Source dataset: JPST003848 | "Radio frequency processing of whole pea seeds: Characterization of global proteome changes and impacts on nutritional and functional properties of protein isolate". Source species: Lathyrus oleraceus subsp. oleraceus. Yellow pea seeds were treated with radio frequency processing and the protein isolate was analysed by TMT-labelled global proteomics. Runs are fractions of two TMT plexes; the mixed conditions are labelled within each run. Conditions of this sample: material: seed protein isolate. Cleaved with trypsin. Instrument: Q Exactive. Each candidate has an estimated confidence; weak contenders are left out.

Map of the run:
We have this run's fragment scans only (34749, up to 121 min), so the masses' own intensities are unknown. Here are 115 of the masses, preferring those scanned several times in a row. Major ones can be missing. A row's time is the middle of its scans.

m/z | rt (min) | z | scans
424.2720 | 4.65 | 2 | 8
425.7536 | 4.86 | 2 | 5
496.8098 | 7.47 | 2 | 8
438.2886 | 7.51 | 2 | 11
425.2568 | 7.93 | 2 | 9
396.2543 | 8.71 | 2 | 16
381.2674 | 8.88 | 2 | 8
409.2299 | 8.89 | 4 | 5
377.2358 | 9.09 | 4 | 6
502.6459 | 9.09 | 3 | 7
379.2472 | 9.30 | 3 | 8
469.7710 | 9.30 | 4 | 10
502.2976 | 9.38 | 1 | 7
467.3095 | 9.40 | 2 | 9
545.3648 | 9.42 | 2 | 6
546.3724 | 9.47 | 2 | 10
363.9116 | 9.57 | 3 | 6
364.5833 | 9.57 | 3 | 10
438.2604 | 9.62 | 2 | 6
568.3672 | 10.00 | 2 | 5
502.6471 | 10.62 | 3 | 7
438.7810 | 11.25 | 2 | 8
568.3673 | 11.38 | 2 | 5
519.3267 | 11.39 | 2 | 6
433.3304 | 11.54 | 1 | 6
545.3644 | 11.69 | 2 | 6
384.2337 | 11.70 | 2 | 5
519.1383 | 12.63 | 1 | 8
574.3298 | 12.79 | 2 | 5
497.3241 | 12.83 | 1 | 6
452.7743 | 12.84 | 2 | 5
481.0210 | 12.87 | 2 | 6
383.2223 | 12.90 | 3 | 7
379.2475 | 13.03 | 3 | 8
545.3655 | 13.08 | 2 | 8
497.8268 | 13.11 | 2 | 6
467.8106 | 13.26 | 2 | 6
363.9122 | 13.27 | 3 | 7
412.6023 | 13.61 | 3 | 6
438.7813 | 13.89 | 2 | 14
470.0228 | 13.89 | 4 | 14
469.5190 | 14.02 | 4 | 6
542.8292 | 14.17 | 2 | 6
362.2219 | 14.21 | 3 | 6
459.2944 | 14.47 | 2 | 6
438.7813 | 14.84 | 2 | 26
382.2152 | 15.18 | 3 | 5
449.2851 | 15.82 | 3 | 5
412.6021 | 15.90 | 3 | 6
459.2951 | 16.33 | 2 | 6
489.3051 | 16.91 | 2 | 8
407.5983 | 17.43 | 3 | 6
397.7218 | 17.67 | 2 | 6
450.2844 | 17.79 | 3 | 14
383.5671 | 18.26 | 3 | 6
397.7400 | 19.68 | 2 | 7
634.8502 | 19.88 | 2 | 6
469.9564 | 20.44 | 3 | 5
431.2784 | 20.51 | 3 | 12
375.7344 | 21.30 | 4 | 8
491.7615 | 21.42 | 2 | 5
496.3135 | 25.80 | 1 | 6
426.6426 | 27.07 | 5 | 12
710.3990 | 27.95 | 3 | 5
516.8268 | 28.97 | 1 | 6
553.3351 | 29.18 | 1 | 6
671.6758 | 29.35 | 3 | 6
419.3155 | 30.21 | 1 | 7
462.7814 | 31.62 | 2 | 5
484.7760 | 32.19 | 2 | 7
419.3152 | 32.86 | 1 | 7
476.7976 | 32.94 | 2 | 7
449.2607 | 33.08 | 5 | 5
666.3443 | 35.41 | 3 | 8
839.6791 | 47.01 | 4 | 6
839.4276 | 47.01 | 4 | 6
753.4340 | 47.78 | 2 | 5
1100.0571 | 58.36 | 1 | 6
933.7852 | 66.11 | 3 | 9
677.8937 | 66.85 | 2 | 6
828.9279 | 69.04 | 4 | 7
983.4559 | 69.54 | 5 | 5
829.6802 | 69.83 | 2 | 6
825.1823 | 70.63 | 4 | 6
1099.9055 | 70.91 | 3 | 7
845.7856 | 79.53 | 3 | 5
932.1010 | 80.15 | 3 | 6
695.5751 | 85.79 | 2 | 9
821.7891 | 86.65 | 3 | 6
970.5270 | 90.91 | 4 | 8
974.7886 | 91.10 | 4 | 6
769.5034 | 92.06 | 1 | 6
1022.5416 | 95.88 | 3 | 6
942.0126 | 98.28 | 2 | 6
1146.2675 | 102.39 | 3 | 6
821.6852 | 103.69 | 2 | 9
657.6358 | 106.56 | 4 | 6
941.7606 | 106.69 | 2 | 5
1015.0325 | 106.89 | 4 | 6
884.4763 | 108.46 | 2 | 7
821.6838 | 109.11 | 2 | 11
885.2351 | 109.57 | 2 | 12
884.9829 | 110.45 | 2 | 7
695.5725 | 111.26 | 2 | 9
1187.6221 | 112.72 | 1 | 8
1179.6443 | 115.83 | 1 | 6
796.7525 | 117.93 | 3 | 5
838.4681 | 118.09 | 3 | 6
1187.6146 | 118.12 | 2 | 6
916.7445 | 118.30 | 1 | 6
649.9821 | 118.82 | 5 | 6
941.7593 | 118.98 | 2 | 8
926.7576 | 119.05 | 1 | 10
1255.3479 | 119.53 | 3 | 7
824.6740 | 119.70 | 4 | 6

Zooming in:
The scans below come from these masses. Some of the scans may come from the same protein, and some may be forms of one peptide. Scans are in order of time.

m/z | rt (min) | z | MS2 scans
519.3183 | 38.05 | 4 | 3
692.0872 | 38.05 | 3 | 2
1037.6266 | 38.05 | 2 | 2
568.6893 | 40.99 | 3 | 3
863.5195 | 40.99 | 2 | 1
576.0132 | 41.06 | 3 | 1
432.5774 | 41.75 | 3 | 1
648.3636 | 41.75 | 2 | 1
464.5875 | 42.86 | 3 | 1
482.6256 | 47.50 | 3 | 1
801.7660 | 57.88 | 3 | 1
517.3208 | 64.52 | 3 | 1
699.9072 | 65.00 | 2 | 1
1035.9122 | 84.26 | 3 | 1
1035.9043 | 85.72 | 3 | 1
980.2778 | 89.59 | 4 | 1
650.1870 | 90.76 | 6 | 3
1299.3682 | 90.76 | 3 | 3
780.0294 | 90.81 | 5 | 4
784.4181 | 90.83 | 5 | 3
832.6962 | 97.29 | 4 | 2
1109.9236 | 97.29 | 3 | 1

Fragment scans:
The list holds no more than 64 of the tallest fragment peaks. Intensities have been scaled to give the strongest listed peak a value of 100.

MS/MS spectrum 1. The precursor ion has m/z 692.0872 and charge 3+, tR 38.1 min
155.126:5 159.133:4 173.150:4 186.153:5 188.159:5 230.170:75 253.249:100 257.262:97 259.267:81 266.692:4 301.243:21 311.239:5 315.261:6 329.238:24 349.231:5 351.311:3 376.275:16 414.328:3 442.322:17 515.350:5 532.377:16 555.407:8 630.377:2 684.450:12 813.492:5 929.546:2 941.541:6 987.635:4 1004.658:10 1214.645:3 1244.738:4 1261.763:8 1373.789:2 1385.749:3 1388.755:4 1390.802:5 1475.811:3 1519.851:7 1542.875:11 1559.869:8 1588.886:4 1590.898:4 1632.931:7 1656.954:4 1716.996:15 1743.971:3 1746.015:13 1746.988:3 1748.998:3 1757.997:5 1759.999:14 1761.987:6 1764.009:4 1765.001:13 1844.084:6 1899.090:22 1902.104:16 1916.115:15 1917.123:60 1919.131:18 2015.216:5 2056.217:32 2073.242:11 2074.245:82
Matched peaks: {"230.170": "whole tag", "266.692": "y2^2+", "301.243": "a1", "329.238": "b1", "376.275": "y1", "414.328": "a2", "442.322": "b2", "515.350": "y2-17", "532.377": "y2", "555.407": "b3", "630.377": "y3-17", "684.450": "b4", "813.492": "b5", "941.541": "b6", "987.635": "y4-17", "1004.658": "y4", "1244.738": "y6-17", "1261.763": "y6", "1373.789": "y7-17", "1390.802": "y7", "1519.851": "y8", "1542.875": "b9", "1632.931": "y9", "1746.015": "y10", "2074.245": "p"}
Likeliest peptide: (tmt)-VLLEEQEK(tmt)DRK(tmt)
Conf.: 99%
Close rivals: none
From: Convicilin (cvc, Q9M3X6)

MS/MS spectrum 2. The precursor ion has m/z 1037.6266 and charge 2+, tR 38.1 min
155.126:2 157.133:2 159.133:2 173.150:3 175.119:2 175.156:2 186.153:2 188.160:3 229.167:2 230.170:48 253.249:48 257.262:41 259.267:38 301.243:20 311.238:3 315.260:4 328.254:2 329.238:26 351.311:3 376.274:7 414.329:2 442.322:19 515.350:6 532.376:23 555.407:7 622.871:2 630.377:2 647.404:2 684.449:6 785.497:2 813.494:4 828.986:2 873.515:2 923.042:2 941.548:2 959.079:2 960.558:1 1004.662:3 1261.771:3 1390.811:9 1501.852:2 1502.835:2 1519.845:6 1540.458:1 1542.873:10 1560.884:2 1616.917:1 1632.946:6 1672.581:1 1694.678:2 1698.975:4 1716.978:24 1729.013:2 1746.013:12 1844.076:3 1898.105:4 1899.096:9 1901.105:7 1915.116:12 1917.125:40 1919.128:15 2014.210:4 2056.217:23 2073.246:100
The same neutral mass as scan 1, at another charge and at about the same time. Shared peaks include scan 1's y1, y2, y4, y6, y7, y8, y9 and y10.
Matched peaks: {"230.170": "whole tag", "301.243": "a1", "329.238": "b1", "376.274": "y1", "414.329": "a2", "442.322": "b2", "515.350": "y2-17", "532.376": "y2", "555.407": "b3", "622.871": "y6-17^2+", "630.377": "y3-17", "647.404": "y3", "684.449": "b4", "785.497": "a5", "813.494": "b5", "873.515": "y10^2+", "941.548": "b6", "1004.662": "y4", "1261.771": "y6", "1390.811": "y7", "1501.852": "y8-18", "1502.835": "y8-17", "1519.845": "y8", "1542.873": "b9", "1632.946": "y9", "1698.975": "b10", "1746.013": "y10"}
Likeliest peptide: (tmt)-VLLEEQEK(tmt)DRK(tmt)
Conf.: 99%
Close rivals: none
From: Convicilin (cvc, Q9M3X6)

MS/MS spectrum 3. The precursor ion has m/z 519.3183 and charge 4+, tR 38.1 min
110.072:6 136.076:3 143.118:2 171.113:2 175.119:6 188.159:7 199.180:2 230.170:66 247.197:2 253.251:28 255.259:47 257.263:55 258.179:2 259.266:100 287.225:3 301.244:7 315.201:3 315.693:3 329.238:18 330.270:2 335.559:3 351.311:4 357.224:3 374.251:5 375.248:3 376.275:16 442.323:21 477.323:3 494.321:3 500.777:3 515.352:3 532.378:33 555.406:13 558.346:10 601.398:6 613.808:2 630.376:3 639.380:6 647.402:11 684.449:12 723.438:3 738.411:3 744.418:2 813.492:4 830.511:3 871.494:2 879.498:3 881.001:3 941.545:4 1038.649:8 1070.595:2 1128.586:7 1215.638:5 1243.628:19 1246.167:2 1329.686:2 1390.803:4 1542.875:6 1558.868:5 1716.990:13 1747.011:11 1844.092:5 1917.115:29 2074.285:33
Same neutral mass as scan 1, in a different charge state and at about the same time. Shared peaks include that scan's b3, b4, b5, b6, b9, y1, y2 and y7.
Matched peaks: {"230.170": "whole tag", "258.179": "y2-17^2+", "301.244": "a1", "315.201": "y3-18^2+", "315.693": "y3-17^2+", "329.238": "b1", "335.559": "y4^3+", "376.275": "y1", "442.323": "b2", "494.321": "y4-17^2+", "515.352": "y2-17", "532.378": "y2", "555.406": "b3", "558.346": "y5-18^2+", "630.376": "y3-17", "647.402": "y3", "684.449": "b4", "813.492": "b5", "941.545": "b6", "1070.595": "b7", "1390.803": "y7", "1542.875": "b9"}
Likeliest peptide: (tmt)-VLLEEQEK(tmt)DRK(tmt)
Conf.: 99%
Close rivals: none
From: Convicilin (cvc, Q9M3X6)

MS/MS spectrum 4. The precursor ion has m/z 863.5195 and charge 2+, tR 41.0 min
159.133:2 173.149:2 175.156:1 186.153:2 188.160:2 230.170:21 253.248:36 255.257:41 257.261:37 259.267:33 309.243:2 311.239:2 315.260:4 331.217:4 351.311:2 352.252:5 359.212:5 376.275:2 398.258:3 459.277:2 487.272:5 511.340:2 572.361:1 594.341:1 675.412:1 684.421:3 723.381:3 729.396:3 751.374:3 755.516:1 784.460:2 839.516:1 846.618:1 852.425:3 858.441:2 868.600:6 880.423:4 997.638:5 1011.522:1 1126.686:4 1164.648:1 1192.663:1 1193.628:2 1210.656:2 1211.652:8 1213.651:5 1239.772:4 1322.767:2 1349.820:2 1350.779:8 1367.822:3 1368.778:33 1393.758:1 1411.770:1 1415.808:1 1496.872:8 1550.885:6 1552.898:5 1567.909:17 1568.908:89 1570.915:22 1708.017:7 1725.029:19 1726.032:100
Matched peaks: {"230.170": "whole tag", "331.217": "a1", "359.212": "b1", "376.275": "y1", "459.277": "a2", "487.272": "b2", "572.361": "a3", "675.412": "y7-18^2+", "684.421": "y7^2+", "729.396": "b4", "846.618": "y3", "852.425": "a5", "880.423": "b5", "997.638": "y4", "1126.686": "y5", "1239.772": "y6", "1322.767": "a7", "1349.820": "y7-18", "1350.779": "b7", "1367.822": "y7", "1726.032": "p"}
Likeliest peptide: (tmt)-EQIEELK(tmt)K(tmt) plus a sodium ion in place of a proton (+21.982 Da), site not determined
Conf.: 40%
Close rivals: none
From: Convicilin (cvc, Q9M3X6), if the peptide is right

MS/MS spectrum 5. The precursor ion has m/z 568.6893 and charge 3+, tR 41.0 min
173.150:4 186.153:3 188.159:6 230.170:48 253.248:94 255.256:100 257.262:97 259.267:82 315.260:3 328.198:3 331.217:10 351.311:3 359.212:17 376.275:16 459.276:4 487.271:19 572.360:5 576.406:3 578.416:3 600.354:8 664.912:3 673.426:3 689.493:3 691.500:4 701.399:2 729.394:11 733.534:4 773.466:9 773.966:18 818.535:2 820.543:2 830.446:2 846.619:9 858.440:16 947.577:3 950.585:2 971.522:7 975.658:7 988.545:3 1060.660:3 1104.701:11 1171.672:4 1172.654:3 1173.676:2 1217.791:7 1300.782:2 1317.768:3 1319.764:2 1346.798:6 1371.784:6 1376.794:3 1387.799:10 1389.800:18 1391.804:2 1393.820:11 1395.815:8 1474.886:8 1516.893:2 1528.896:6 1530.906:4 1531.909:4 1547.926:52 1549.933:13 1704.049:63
Matched peaks: {"230.170": "whole tag", "331.217": "a1", "359.212": "b1", "376.275": "y1", "459.276": "a2", "487.271": "b2", "572.360": "a3", "600.354": "b3", "664.912": "y7-17^2+", "673.426": "y7^2+", "701.399": "a4", "729.394": "b4", "733.534": "y2", "830.446": "a5", "846.619": "y3", "858.440": "b5", "971.522": "b6", "975.658": "y4", "1104.701": "y5", "1217.791": "y6", "1704.049": "p"}
Likeliest peptide: (tmt)-EQIEELK(tmt)K(tmt)
Conf.: 99%
Close rivals: none
From: Convicilin (cvc, Q9M3X6)

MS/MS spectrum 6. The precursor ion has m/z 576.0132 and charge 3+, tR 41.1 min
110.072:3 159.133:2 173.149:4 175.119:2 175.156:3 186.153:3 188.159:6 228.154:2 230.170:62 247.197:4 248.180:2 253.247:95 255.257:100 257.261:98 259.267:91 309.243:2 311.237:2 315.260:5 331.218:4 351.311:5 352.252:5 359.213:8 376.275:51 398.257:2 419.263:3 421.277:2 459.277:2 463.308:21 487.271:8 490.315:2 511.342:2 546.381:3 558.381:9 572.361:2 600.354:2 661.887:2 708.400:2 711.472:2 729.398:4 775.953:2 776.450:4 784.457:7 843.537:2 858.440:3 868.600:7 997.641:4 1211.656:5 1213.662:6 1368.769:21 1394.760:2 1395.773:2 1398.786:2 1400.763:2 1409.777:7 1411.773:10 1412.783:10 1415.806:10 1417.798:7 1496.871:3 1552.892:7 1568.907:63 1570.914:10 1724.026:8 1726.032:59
Matched peaks: none
Likeliest peptide: no peptide assigned

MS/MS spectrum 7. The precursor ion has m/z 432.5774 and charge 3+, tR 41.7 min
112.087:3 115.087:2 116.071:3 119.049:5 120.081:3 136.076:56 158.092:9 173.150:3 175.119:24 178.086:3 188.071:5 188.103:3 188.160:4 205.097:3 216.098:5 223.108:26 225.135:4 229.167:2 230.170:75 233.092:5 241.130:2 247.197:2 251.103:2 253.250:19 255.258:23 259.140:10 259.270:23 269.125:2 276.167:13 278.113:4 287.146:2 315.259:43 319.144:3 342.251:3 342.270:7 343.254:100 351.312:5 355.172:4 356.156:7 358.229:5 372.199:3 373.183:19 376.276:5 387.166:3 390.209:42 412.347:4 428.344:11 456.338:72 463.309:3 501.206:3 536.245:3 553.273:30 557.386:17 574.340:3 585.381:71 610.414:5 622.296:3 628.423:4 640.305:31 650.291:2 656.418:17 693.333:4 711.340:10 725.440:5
Matched peaks: {"112.087": "immonium R-17", "136.076": "immonium Y", "158.092": "y1-17", "175.119": "y1", "188.103": "internal NT-28", "216.098": "internal NT", "223.108": "internal SY-28", "230.170": "whole tag", "233.092": "internal SY-18", "251.103": "internal SY", "259.140": "y2-17", "276.167": "y2", "278.113": "internal YN", "315.259": "a1", "343.254": "b1", "372.199": "y3-18", "373.183": "y3-17", "390.209": "y3", "428.344": "a2", "456.338": "b2", "536.245": "y4-17", "553.273": "y4", "557.386": "a3", "585.381": "b3", "622.296": "y5-18", "628.423": "a4", "640.305": "y5", "656.418": "b4", "693.333": "y6-18", "711.340": "y6", "725.440": "b5-18"}
Likeliest peptide: (tmt)-ILEASYNTR
Conf.: 99%
Close rivals: none
From: Convicilin (cvc, Q9M3X6)

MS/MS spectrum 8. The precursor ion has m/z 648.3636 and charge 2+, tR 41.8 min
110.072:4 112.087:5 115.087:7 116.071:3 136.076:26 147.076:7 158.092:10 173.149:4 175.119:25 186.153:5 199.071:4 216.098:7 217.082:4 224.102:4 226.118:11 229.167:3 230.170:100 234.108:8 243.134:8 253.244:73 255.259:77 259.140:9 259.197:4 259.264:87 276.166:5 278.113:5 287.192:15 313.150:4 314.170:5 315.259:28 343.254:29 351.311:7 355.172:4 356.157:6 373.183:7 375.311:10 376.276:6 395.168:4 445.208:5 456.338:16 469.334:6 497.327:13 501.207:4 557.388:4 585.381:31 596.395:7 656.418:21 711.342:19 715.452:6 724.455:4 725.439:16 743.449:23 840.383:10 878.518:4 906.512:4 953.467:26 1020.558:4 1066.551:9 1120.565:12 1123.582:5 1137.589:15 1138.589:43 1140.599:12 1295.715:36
Same neutral mass as scan 7, at another charge and at about the same time. Shared peaks include that scan's b1, b2, b3, b4, y1, y2 and y6.
Matched peaks: {"112.087": "immonium R-17", "136.076": "immonium Y", "158.092": "y1-17", "175.119": "y1", "230.170": "whole tag", "259.140": "y2-17", "276.166": "y2", "314.170": "internal LEA", "315.259": "a1", "343.254": "b1", "373.183": "y3-17", "456.338": "b2", "557.388": "a3", "585.381": "b3", "656.418": "b4", "711.342": "y6", "715.452": "a5", "725.439": "b5-18", "743.449": "b5", "840.383": "y7", "878.518": "a6", "906.512": "b6", "953.467": "y8", "1020.558": "b7", "1295.715": "p"}
Likeliest peptide: (tmt)-ILEASYNTR
Conf.: 99%
Close rivals: none
From: Convicilin (cvc, Q9M3X6)

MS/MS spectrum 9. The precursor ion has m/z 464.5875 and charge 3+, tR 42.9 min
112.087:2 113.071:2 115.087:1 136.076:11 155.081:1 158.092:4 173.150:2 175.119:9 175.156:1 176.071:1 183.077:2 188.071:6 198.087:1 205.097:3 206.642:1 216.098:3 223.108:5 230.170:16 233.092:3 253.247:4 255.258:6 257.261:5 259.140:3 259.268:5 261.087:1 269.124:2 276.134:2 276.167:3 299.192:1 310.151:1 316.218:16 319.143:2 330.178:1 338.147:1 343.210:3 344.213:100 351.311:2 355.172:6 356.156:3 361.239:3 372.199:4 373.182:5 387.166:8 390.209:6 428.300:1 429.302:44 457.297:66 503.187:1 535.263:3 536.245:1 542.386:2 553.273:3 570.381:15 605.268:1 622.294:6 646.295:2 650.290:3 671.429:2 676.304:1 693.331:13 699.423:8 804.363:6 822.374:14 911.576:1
Against scan 7, this peptide measures about 96.03 Da heavier. The peaks in common include scan 7's y1, y2, y3 and y4.
Matched peaks: {"112.087": "immonium R-17", "136.076": "immonium Y", "158.092": "y1-17", "175.119": "y1", "198.087": "internal NT-18", "205.097": "internal S(-h2o)Y-28", "216.098": "internal NT", "230.170": "whole tag", "233.092": "internal S(-h2o)Y", "259.140": "y2-17", "276.167": "y2", "316.218": "a1", "344.213": "b1", "372.199": "y3-18", "373.182": "y3-17", "390.209": "y3", "429.302": "a2", "457.297": "b2", "535.263": "y4-18", "536.245": "y4-17", "542.386": "a3", "553.273": "y4", "570.381": "b3", "605.268": "y5-17", "622.294": "y5", "671.429": "a4", "676.304": "y6-17", "693.331": "y6", "699.423": "b4", "804.363": "y7-18", "822.374": "y7"}
Likeliest peptide: (tmt)-NILEAS(-h2o)YNTR
Conf.: 90%
Close rivals: none
From: Convicilin (cvc, Q9M3X6)

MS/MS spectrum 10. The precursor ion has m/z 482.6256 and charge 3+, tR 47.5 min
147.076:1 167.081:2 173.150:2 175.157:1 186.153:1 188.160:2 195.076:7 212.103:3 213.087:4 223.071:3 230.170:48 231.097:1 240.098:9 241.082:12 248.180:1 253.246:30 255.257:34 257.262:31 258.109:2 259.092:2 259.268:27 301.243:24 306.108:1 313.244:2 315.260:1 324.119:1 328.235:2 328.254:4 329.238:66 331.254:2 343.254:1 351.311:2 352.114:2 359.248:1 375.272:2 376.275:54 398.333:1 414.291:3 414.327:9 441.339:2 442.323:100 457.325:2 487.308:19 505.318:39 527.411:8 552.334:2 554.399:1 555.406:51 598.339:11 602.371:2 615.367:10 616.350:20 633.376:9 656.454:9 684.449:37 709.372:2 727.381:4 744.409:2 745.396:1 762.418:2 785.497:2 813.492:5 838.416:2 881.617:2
Compared with scan 2, the neutral mass is about 628.38 Da lighter. Shared peaks include scan 2's b1, b2, b3, b4, b5 and y1. Moved by the same mass: that scan's y6 to 633.376 (y3 here), y7 to 762.418 (y4 here).
Matched peaks: {"230.170": "whole tag", "231.097": "internal EE-28", "240.098": "internal EQ-18", "241.082": "internal EE-18", "258.109": "internal EQ", "259.092": "internal EE", "301.243": "a1", "329.238": "b1", "359.248": "y1-17", "376.275": "y1", "414.327": "a2", "442.323": "b2", "487.308": "y2-18", "505.318": "y2", "527.411": "a3", "555.406": "b3", "615.367": "y3-18", "616.350": "y3-17", "633.376": "y3", "656.454": "a4", "684.449": "b4", "744.409": "y4-18", "745.396": "y4-17", "762.418": "y4", "785.497": "a5", "813.492": "b5"}
Likeliest peptide: (tmt)-VLLEEQEK(tmt)
Conf.: 99%
Close rivals: none
From: Convicilin (cvc, Q9M3X6) (or a close relative)

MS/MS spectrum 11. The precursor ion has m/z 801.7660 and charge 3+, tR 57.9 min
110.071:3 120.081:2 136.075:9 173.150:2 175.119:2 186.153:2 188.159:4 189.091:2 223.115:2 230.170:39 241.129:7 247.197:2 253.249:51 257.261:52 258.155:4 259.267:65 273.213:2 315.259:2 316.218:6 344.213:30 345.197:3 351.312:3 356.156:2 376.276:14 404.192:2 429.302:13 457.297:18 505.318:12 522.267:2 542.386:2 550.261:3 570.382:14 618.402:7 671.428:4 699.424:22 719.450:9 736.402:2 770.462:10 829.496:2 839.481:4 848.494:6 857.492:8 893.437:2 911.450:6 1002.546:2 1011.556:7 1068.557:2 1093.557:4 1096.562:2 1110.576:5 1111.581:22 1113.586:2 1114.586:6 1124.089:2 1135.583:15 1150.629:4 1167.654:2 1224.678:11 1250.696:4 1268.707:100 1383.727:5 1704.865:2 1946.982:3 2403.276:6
Compared with scan 9, the neutral mass is about 1011.54 Da heavier. Recurring here: that scan's b1, b2, b3 and b4. Shifted by that mass: that scan's y6 to 1704.865 (y12 here).
Matched peaks: {"136.075": "immonium Y", "230.170": "whole tag", "258.155": "internal TR", "316.218": "a1", "344.213": "b1", "376.276": "y1", "429.302": "a2", "457.297": "b2", "505.318": "y2", "542.386": "a3", "550.261": "internal TRYE", "570.382": "b3", "618.402": "y3", "671.428": "a4", "699.424": "b4", "719.450": "y4", "770.462": "b5", "829.496": "a6", "839.481": "b6-18", "848.494": "y5", "857.492": "b6", "1002.546": "b7-18", "1011.556": "y6", "1135.583": "b8", "1150.629": "y7-17", "1167.654": "y7", "1250.696": "y8-18", "1268.707": "y8", "1383.727": "y9", "1704.865": "y12", "1946.982": "y14", "2403.276": "p"}
Likeliest peptide: (tmt)-NILEASYN(deam)TRYETIEK(tmt)
Conf.: 99%
Close rivals: none
From: Convicilin (cvc, Q9M3X6)

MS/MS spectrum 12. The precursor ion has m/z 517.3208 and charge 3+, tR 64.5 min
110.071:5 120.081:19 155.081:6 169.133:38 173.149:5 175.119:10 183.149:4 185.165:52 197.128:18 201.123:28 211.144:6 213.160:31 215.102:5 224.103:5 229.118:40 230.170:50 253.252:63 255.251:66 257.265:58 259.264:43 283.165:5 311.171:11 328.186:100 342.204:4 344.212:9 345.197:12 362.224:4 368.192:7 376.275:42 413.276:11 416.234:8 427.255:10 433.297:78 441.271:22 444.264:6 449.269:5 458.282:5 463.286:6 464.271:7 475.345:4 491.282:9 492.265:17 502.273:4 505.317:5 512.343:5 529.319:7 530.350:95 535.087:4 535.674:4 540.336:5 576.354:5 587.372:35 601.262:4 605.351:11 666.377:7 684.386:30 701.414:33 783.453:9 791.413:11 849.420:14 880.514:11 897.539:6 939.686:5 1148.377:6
Matched peaks: {"155.081": "internal GP", "169.133": "internal PV-28", "183.149": "internal IP-28", "185.165": "a2", "197.128": "internal PV", "201.123": "internal DL-28", "211.144": "internal IP", "213.160": "b2", "215.102": "internal VD", "229.118": "internal DL", "230.170": "whole tag", "311.171": "internal PVN", "328.186": "b3", "368.192": "internal PVNG", "376.275": "y1", "413.276": "a4", "427.255": "internal VDLV", "433.297": "y2", "441.271": "b4", "449.269": "y7^2+", "512.343": "y3-18", "530.350": "y3", "540.336": "b5", "587.372": "y4", "684.386": "y5-17", "701.414": "y5", "783.453": "y6-17", "880.514": "y7-17", "897.539": "y7"}
Likeliest peptide: LVDLVIPVNGPGK(tmt)
Conf.: 99%
Close rivals: none
From: Convicilin (cvc, Q9M3X6)

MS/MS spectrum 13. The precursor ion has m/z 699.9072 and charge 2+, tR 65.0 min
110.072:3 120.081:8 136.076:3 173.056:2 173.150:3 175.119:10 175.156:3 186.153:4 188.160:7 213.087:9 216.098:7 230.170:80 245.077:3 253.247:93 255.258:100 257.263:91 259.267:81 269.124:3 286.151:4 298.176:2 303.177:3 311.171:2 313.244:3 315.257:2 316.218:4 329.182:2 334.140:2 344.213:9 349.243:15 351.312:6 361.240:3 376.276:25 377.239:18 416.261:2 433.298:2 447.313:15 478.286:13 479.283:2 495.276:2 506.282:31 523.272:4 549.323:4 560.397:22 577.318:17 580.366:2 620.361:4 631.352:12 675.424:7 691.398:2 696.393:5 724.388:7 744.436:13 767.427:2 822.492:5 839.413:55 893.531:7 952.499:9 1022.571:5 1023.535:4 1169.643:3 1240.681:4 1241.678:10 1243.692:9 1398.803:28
Matched peaks: {"120.081": "immonium F", "230.170": "whole tag", "334.140": "internal AFD", "349.243": "a1", "376.276": "y1", "377.239": "b1", "447.313": "y2", "478.286": "a2", "506.282": "b2", "549.323": "a3", "560.397": "y3", "577.318": "b3", "675.424": "y4", "691.398": "p-17^2+", "696.393": "a4", "724.388": "b4", "822.492": "y5", "839.413": "b5", "893.531": "y6", "952.499": "b6", "1022.571": "y7", "1023.535": "b7", "1398.803": "p"}
Likeliest peptide: (tmt)-FEAFDLAK(tmt)
Conf.: 99%
Close rivals: none
From: Convicilin (cvc, Q9M3X6)

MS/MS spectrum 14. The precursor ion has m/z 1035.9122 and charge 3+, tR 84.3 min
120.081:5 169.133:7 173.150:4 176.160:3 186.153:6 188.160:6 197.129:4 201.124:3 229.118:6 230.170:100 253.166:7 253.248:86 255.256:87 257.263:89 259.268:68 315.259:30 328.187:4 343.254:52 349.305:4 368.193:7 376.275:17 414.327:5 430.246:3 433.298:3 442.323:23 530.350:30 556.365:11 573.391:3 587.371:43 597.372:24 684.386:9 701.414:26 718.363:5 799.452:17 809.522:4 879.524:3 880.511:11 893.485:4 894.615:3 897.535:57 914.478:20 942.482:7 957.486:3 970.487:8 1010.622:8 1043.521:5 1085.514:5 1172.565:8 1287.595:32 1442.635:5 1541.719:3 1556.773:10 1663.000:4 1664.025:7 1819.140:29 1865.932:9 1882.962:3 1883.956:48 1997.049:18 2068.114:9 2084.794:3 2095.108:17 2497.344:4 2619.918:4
Relative to scan 12, this peptide measures about 1555.77 Da heavier. Shared peaks include that scan's y1, y2, y3, y4, y5 and y7. Shifted by that mass: that scan's b3 to 1883.956 (b14 here), b4 to 1997.049 (b15 here).
Matched peaks: {"169.133": "internal PV-28", "197.129": "internal PV", "201.124": "internal DL-28", "229.118": "internal DL", "230.170": "whole tag", "315.259": "a1", "328.187": "internal LVD", "343.254": "b1", "368.193": "internal PVNG", "376.275": "y1", "414.327": "a2", "433.298": "y2", "442.323": "b2", "530.350": "y3", "556.365": "b3", "587.371": "y4", "684.386": "y5-17", "701.414": "y5", "799.452": "b5", "880.511": "y7-17", "897.535": "y7", "914.478": "b6", "942.482": "b14^2+", "1010.622": "y8", "1043.521": "b7", "1172.565": "b8", "1287.595": "b9", "1556.773": "b11", "1819.140": "y15", "1865.932": "b14-18", "1883.956": "b14", "1997.049": "b15"}
Likeliest peptide: (tmt)-LVNQDDEEDLRLVDLVIPVNGPGK(tmt)
Conf.: 99%
Close rivals: none
From: Convicilin (cvc, Q9M3X6)

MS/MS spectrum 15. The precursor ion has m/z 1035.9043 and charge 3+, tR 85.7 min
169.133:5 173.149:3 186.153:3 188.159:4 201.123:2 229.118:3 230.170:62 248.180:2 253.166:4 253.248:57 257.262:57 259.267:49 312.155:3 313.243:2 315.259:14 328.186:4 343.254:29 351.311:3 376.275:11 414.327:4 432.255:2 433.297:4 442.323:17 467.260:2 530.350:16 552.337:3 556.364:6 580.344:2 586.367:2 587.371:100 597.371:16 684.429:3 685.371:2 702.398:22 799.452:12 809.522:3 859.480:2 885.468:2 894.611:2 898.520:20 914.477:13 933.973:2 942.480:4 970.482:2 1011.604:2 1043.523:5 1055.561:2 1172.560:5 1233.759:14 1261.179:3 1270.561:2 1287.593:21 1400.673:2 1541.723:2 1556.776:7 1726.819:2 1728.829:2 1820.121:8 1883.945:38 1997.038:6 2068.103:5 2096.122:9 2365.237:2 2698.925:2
Same precursor as scan 14. The peaks in common include scan 14's b11, b14, b14^2+, b15, y1, y2, y3 and y4.
Matched peaks: {"201.123": "internal DL-28", "229.118": "internal DL", "230.170": "whole tag", "315.259": "a1", "328.186": "internal LVD", "343.254": "b1", "376.275": "y1", "414.327": "a2", "433.297": "y2", "442.323": "b2", "530.350": "y3", "556.364": "b3", "587.371": "y4", "684.429": "b4", "799.452": "b5", "914.477": "b6", "933.973": "b14-17^2+", "942.480": "b14^2+", "1043.523": "b7", "1172.560": "b8", "1270.561": "b9-17", "1287.593": "b9", "1400.673": "b10", "1556.776": "b11", "1883.945": "b14", "1997.038": "b15", "2068.103": "a16", "2096.122": "b16"}
Likeliest peptide: (tmt)-LVNQDDEEDLRLVDLVIPVNGPGK(tmt)
Conf.: 90%
Close rivals: none
From: Convicilin (cvc, Q9M3X6)

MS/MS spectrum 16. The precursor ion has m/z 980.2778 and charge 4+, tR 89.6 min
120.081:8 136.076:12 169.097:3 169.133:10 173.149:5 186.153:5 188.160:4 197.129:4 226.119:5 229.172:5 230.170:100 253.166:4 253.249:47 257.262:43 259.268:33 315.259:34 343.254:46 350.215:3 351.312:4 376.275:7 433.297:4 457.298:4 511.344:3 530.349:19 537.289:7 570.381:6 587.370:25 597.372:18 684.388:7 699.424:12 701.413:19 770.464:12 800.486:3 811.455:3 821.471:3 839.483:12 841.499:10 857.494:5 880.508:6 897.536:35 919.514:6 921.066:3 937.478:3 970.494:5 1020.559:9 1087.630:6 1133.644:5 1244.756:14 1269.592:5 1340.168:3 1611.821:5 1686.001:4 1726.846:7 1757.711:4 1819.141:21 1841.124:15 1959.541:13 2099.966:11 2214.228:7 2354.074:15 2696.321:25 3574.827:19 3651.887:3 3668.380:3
Against scan 14, the neutral mass is about 812.37 Da heavier. Shared peaks include that scan's b1, y1, y2, y3, y4, y5, y7 and y15. Moved by the same mass: scan 14's b5 to 1611.821 (b13 here), b6 to 1726.846 (b14 here), b9 to 2099.966 (b17 here), b14 to 2696.321 (b22 here).
Matched peaks: {"136.076": "immonium Y", "169.097": "internal PA", "169.133": "internal PV-28", "197.129": "internal PV", "226.119": "internal PAG", "230.170": "whole tag", "315.259": "a1", "343.254": "b1", "376.275": "y1", "433.297": "y2", "511.344": "b3", "530.349": "y3", "587.370": "y4", "684.388": "y5-17", "701.413": "y5", "770.464": "b6", "800.486": "y6", "839.483": "b7-18", "857.494": "b7", "880.508": "y7-17", "897.536": "y7", "1020.559": "b8", "1087.630": "y18-18^2+", "1133.644": "b9", "1611.821": "b13", "1726.846": "b14", "1819.141": "y15", "1959.541": "p^2+", "2099.966": "b17", "2696.321": "b22"}
Likeliest peptide: (tmt)-LPAGTTSYLVNQDDEEDLRLVDLVIPVNGPGK(tmt) and a sodium ion in place of a proton (+21.982 Da), position not fixed by the fragments
Conf.: 90%
Close rivals: none
From: Convicilin (cvc, Q9M3X6)

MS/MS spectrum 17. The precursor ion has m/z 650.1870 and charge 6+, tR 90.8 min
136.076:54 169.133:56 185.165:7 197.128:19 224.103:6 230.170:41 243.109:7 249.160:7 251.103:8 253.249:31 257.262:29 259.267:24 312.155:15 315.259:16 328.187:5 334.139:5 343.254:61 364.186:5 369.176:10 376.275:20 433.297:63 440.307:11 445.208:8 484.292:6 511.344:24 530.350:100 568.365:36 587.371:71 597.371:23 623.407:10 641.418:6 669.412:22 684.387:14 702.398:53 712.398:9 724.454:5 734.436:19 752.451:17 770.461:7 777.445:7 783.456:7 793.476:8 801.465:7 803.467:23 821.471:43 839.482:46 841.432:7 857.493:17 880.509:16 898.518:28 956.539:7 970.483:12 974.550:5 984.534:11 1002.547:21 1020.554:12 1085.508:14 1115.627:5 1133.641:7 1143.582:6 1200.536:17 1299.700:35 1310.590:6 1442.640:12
Against scan 16, the neutral mass is about 22.00 Da lighter. Shared peaks include that scan's b6, b7, b8, b9, y1, y2, y3 and y4.
Matched peaks: {"136.076": "immonium Y", "169.133": "internal PV-28", "197.128": "internal PV", "230.170": "whole tag", "243.109": "internal NQ", "251.103": "internal SY", "315.259": "a1", "328.187": "internal LVD", "343.254": "b1", "364.186": "internal SYL", "376.275": "y1", "433.297": "y2", "440.307": "b2", "511.344": "b3", "530.350": "y3", "568.365": "b4", "587.371": "y4", "641.418": "a5", "669.412": "b5", "684.387": "y5-17", "752.451": "b6-18", "770.461": "b6", "783.456": "y6-17", "839.482": "b7-18", "857.493": "b7", "880.509": "y7-17", "1002.547": "b8-18", "1020.554": "b8", "1115.627": "b9-18", "1133.641": "b9"}
Likeliest peptide: (tmt)-LPAGTTSYLVNQDDEEDLRLVDLVIPVNGPGK(tmt)
Conf.: 90%
Close rivals: none
From: Convicilin (cvc, Q9M3X6)

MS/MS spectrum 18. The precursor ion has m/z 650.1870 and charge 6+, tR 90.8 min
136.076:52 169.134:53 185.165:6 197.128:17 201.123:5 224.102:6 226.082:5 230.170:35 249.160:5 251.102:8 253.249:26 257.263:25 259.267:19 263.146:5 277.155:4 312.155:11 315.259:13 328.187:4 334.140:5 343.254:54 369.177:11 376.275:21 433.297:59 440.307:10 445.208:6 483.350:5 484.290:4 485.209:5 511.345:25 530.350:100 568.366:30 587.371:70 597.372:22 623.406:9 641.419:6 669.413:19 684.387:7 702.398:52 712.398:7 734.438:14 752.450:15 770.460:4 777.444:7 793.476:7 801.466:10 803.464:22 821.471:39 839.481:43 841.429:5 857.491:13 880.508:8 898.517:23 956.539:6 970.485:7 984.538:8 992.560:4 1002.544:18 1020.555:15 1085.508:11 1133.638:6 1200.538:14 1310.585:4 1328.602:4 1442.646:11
Same precursor as scan 17 and at about the same time. Recurring here: scan 17's b6, b7, b8, b9, y1, y2, y3 and y4.
Matched peaks: {"136.076": "immonium Y", "169.134": "internal PV-28", "197.128": "internal PV", "230.170": "whole tag", "249.160": "internal YL-28", "251.102": "internal SY", "277.155": "internal YL", "315.259": "a1", "328.187": "internal LVD", "343.254": "b1", "376.275": "y1", "433.297": "y2", "440.307": "b2", "483.350": "a3", "484.290": "internal RLVD", "511.345": "b3", "530.350": "y3", "568.366": "b4", "587.371": "y4", "641.419": "a5", "669.413": "b5", "684.387": "y5-17", "752.450": "b6-18", "770.460": "b6", "839.481": "b7-18", "857.491": "b7", "880.508": "y7-17", "992.560": "a8", "1002.544": "b8-18", "1020.555": "b8", "1133.638": "b9"}
Likeliest peptide: (tmt)-LPAGTTSYLVNQDDEEDLRLVDLVIPVNGPGK(tmt)
Conf.: 90%
Close rivals: none
From: Convicilin (cvc, Q9M3X6)

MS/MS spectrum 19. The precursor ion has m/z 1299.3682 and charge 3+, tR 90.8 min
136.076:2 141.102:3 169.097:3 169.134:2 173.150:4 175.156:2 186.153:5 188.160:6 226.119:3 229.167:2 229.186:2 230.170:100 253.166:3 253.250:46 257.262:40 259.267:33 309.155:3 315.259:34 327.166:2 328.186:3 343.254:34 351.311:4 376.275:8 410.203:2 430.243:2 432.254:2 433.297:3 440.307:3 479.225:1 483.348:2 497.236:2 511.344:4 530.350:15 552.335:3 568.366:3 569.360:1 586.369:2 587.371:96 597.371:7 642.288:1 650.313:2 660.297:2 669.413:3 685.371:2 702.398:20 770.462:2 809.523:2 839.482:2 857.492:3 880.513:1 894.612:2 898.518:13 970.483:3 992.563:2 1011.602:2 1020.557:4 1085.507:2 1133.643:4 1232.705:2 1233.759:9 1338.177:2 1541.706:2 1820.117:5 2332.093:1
The same neutral mass as scan 17, at another charge and at about the same time. Shared peaks include scan 17's b6, b7, b8, b9, y1, y2, y3 and y4.
Matched peaks: {"136.076": "immonium Y", "226.119": "internal PAG", "230.170": "whole tag", "315.259": "a1", "327.166": "internal PAGT", "328.186": "internal LVD", "343.254": "b1", "376.275": "y1", "433.297": "y2", "440.307": "b2", "483.348": "a3", "511.344": "b3", "530.350": "y3", "568.366": "b4", "569.360": "y4-18", "587.371": "y4", "669.413": "b5", "770.462": "b6", "839.482": "b7-18", "857.492": "b7", "880.513": "y7-17", "992.563": "a8", "1020.557": "b8", "1133.643": "b9", "1232.705": "b10"}
Likeliest peptide: (tmt)-LPAGTTSYLVNQDDEEDLRLVDLVIPVNGPGK(tmt)
Conf.: 90%
Close rivals: none
From: Convicilin (cvc, Q9M3X6)

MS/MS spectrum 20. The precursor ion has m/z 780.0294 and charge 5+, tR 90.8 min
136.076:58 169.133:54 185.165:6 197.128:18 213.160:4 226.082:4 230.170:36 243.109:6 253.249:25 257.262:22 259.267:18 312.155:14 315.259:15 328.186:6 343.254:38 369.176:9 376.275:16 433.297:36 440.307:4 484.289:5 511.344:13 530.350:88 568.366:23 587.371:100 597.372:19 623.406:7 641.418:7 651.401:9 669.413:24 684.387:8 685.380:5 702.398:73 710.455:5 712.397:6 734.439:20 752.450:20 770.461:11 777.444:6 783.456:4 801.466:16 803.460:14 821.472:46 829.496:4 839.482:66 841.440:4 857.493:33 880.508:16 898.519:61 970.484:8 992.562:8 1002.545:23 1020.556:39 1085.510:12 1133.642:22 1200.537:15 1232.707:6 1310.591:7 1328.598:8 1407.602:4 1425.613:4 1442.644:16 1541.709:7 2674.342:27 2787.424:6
Same neutral mass as scan 19, in a different charge state and at about the same time. Shared peaks include scan 19's b7, b8, b9, b10, y1, y2, y3 and y4.
Matched peaks: {"136.076": "immonium Y", "169.133": "internal PV-28", "185.165": "internal LV-28", "197.128": "internal PV", "213.160": "internal LV", "230.170": "whole tag", "243.109": "internal NQ", "315.259": "a1", "328.186": "internal LVD", "343.254": "b1", "376.275": "y1", "433.297": "y2", "440.307": "b2", "484.289": "internal RLVD", "511.344": "b3", "530.350": "y3", "568.366": "b4", "587.371": "y4", "641.418": "a5", "651.401": "b5-18", "669.413": "b5", "684.387": "y5-17", "752.450": "b6-18", "770.461": "b6", "783.456": "y6-17", "829.496": "a7", "839.482": "b7-18", "857.493": "b7", "880.508": "y7-17", "992.562": "a8", "1002.545": "b8-18", "1020.556": "b8", "1133.642": "b9", "1232.707": "b10", "2674.342": "b22", "2787.424": "b23"}
Likeliest peptide: (tmt)-LPAGTTSYLVNQDDEEDLRLVDLVIPVNGPGK(tmt)
Conf.: 99%
Close rivals: none
From: Convicilin (cvc, Q9M3X6)

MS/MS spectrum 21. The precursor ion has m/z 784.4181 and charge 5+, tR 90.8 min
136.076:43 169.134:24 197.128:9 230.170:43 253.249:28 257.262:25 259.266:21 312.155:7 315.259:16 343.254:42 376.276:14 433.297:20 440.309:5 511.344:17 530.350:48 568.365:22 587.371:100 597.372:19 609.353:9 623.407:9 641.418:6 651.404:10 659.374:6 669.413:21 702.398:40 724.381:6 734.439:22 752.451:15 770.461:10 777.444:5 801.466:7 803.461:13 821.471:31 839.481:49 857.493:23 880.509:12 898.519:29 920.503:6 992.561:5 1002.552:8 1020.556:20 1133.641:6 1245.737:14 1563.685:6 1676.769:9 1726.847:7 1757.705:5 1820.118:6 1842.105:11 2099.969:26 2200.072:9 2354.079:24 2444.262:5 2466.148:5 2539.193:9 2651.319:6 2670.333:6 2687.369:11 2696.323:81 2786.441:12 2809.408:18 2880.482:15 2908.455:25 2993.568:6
The same neutral mass as scan 16, in a different charge state. Shared peaks include scan 16's b9, b14, b17, b22, y1, y2, y3 and y4.
Matched peaks: {"136.076": "immonium Y", "169.134": "internal PV-28", "197.128": "internal PV", "230.170": "whole tag", "315.259": "a1", "343.254": "b1", "376.276": "y1", "433.297": "y2", "440.309": "b2", "511.344": "b3", "530.350": "y3", "568.365": "b4", "587.371": "y4", "641.418": "a5", "651.404": "b5-18", "669.413": "b5", "752.451": "b6-18", "770.461": "b6", "839.481": "b7-18", "857.493": "b7", "880.509": "y7-17", "992.561": "a8", "1002.552": "b8-18", "1020.556": "b8", "1133.641": "b9", "1726.847": "b14", "2099.969": "b17", "2696.323": "b22", "2809.408": "b23", "2880.482": "a24", "2908.455": "b24"}
Likeliest peptide: (tmt)-LPAGTTSYLVNQDDEEDLRLVDLVIPVNGPGK(tmt) + a sodium ion in place of a proton (+21.982 Da) (site open)
Conf.: 90%
Close rivals: none
From: Convicilin (cvc, Q9M3X6)

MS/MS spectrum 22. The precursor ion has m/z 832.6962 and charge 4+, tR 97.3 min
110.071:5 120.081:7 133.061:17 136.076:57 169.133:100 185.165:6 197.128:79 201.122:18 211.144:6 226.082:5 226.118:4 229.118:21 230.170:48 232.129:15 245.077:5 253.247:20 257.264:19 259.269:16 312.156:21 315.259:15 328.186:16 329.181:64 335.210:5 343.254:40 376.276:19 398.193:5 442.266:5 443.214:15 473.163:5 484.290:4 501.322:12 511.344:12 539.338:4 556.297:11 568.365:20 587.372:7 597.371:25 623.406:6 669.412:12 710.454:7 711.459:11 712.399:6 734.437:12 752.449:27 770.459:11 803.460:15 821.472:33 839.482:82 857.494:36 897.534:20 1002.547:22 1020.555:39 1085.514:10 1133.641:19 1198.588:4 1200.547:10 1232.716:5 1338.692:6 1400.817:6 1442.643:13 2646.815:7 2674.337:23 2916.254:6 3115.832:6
Relative to scan 17, this peptide measures about 568.32 Da lighter. The peaks in common include that scan's b1, b3, b4, b5, b6, b7, b8 and b9.
Matched peaks: {"133.061": "y1", "136.076": "immonium Y", "169.133": "internal PV-28", "197.128": "internal PV", "201.122": "internal DL-28", "211.144": "internal IP", "226.118": "internal PAG", "229.118": "internal DL", "230.170": "whole tag", "232.129": "y2", "245.077": "internal DE", "312.156": "y3-17", "315.259": "a1", "328.186": "internal LVD", "329.181": "y3", "343.254": "b1", "442.266": "y4", "473.163": "internal NQDD", "484.290": "internal RLVD", "511.344": "b3", "568.365": "b4", "669.412": "b5", "752.449": "b6-18", "770.459": "b6", "839.482": "b7-18", "857.494": "b7", "1002.547": "b8-18", "1020.555": "b8", "1133.641": "b9", "1232.716": "b10", "2674.337": "b22"}
Likeliest peptide: (tmt)-LPAGTTSYLVNQDDEEDLRLVDLVIPVN
Conf.: 99%
Close rivals: none
From: Convicilin (cvc, Q9M3X6)

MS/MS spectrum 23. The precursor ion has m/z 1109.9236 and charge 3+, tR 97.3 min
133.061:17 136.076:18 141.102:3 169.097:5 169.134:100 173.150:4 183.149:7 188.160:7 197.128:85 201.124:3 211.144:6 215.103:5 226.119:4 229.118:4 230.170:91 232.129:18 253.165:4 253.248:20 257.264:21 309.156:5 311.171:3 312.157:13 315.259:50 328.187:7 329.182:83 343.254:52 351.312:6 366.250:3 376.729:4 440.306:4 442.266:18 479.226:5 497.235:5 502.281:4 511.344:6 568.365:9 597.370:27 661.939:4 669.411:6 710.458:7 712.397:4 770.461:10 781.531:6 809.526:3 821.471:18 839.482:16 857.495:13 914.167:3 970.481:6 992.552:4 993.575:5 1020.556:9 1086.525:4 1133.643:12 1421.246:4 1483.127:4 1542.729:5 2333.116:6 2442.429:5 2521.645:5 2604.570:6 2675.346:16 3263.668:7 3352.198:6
Same neutral mass as scan 22, in a different charge state and at about the same time. Recurring here: scan 22's b6, b7, b8, b9, y1, y2, y3 and y4.
Matched peaks: {"133.061": "y1", "136.076": "immonium Y", "215.103": "y2-17", "226.119": "internal PAG", "230.170": "whole tag", "232.129": "y2", "311.171": "y3-18", "312.157": "y3-17", "315.259": "a1", "328.187": "internal LVD", "329.182": "y3", "343.254": "b1", "440.306": "b2", "442.266": "y4", "511.344": "b3", "568.365": "b4", "669.411": "b5", "770.461": "b6", "839.482": "b7-18", "857.495": "b7", "1020.556": "b8", "1133.643": "b9"}
Likeliest peptide: (tmt)-LPAGTTSYLVNQDDEEDLRLVDLVIPVN
Conf.: 90%
Close rivals: none
From: Convicilin (cvc, Q9M3X6)

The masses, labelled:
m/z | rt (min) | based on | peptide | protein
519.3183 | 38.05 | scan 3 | (tmt)-VLLEEQEK(tmt)DRK(tmt) | cvc
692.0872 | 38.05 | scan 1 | (tmt)-VLLEEQEK(tmt)DRK(tmt) | cvc
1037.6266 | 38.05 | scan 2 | (tmt)-VLLEEQEK(tmt)DRK(tmt) | cvc
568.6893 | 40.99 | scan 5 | (tmt)-EQIEELK(tmt)K(tmt) | cvc
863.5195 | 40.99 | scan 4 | (tmt)-EQIEELK(tmt)K(tmt) with a sodium ion in place of a proton (+21.982 Da); the site is not settled (only a guess) | cvc, if the peptide is right
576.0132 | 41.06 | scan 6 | unknown | -
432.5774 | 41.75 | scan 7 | (tmt)-ILEASYNTR | cvc
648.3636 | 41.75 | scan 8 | (tmt)-ILEASYNTR | cvc
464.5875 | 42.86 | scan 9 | (tmt)-NILEAS(-h2o)YNTR | cvc
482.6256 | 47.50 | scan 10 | (tmt)-VLLEEQEK(tmt) | cvc (or a close relative)
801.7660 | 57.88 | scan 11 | (tmt)-NILEASYN(deam)TRYETIEK(tmt) | cvc
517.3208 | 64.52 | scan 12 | LVDLVIPVNGPGK(tmt) | cvc
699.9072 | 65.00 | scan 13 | (tmt)-FEAFDLAK(tmt) | cvc
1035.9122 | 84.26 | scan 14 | (tmt)-LVNQDDEEDLRLVDLVIPVNGPGK(tmt) | cvc
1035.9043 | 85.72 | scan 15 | (tmt)-LVNQDDEEDLRLVDLVIPVNGPGK(tmt) | cvc
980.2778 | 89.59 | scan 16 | (tmt)-LPAGTTSYLVNQDDEEDLRLVDLVIPVNGPGK(tmt) with a sodium ion in place of a proton (+21.982 Da) (unlocalised) | cvc
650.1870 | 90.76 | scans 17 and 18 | (tmt)-LPAGTTSYLVNQDDEEDLRLVDLVIPVNGPGK(tmt) | cvc
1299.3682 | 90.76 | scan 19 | (tmt)-LPAGTTSYLVNQDDEEDLRLVDLVIPVNGPGK(tmt) | cvc
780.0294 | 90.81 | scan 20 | (tmt)-LPAGTTSYLVNQDDEEDLRLVDLVIPVNGPGK(tmt) | cvc
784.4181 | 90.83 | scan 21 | (tmt)-LPAGTTSYLVNQDDEEDLRLVDLVIPVNGPGK(tmt) and a sodium ion in place of a proton (+21.982 Da), position not fixed by the fragments | cvc
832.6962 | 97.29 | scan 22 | (tmt)-LPAGTTSYLVNQDDEEDLRLVDLVIPVN | cvc
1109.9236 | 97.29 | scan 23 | (tmt)-LPAGTTSYLVNQDDEEDLRLVDLVIPVN | cvc

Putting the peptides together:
- Scans 1, 2, 3, 5, 7, 8, 9, 10, 11, 12, 13, 14, 15, 16, 17, 18, 19, 20, 21, 22 and 23: 11 peptides of Convicilin (cvc, Q9M3X6). These scans cover residues 294-333, 345-371 and 388-395 of its 613 residues. 1 of the peptides could also come from a close relative. Scan 4 may belong here too.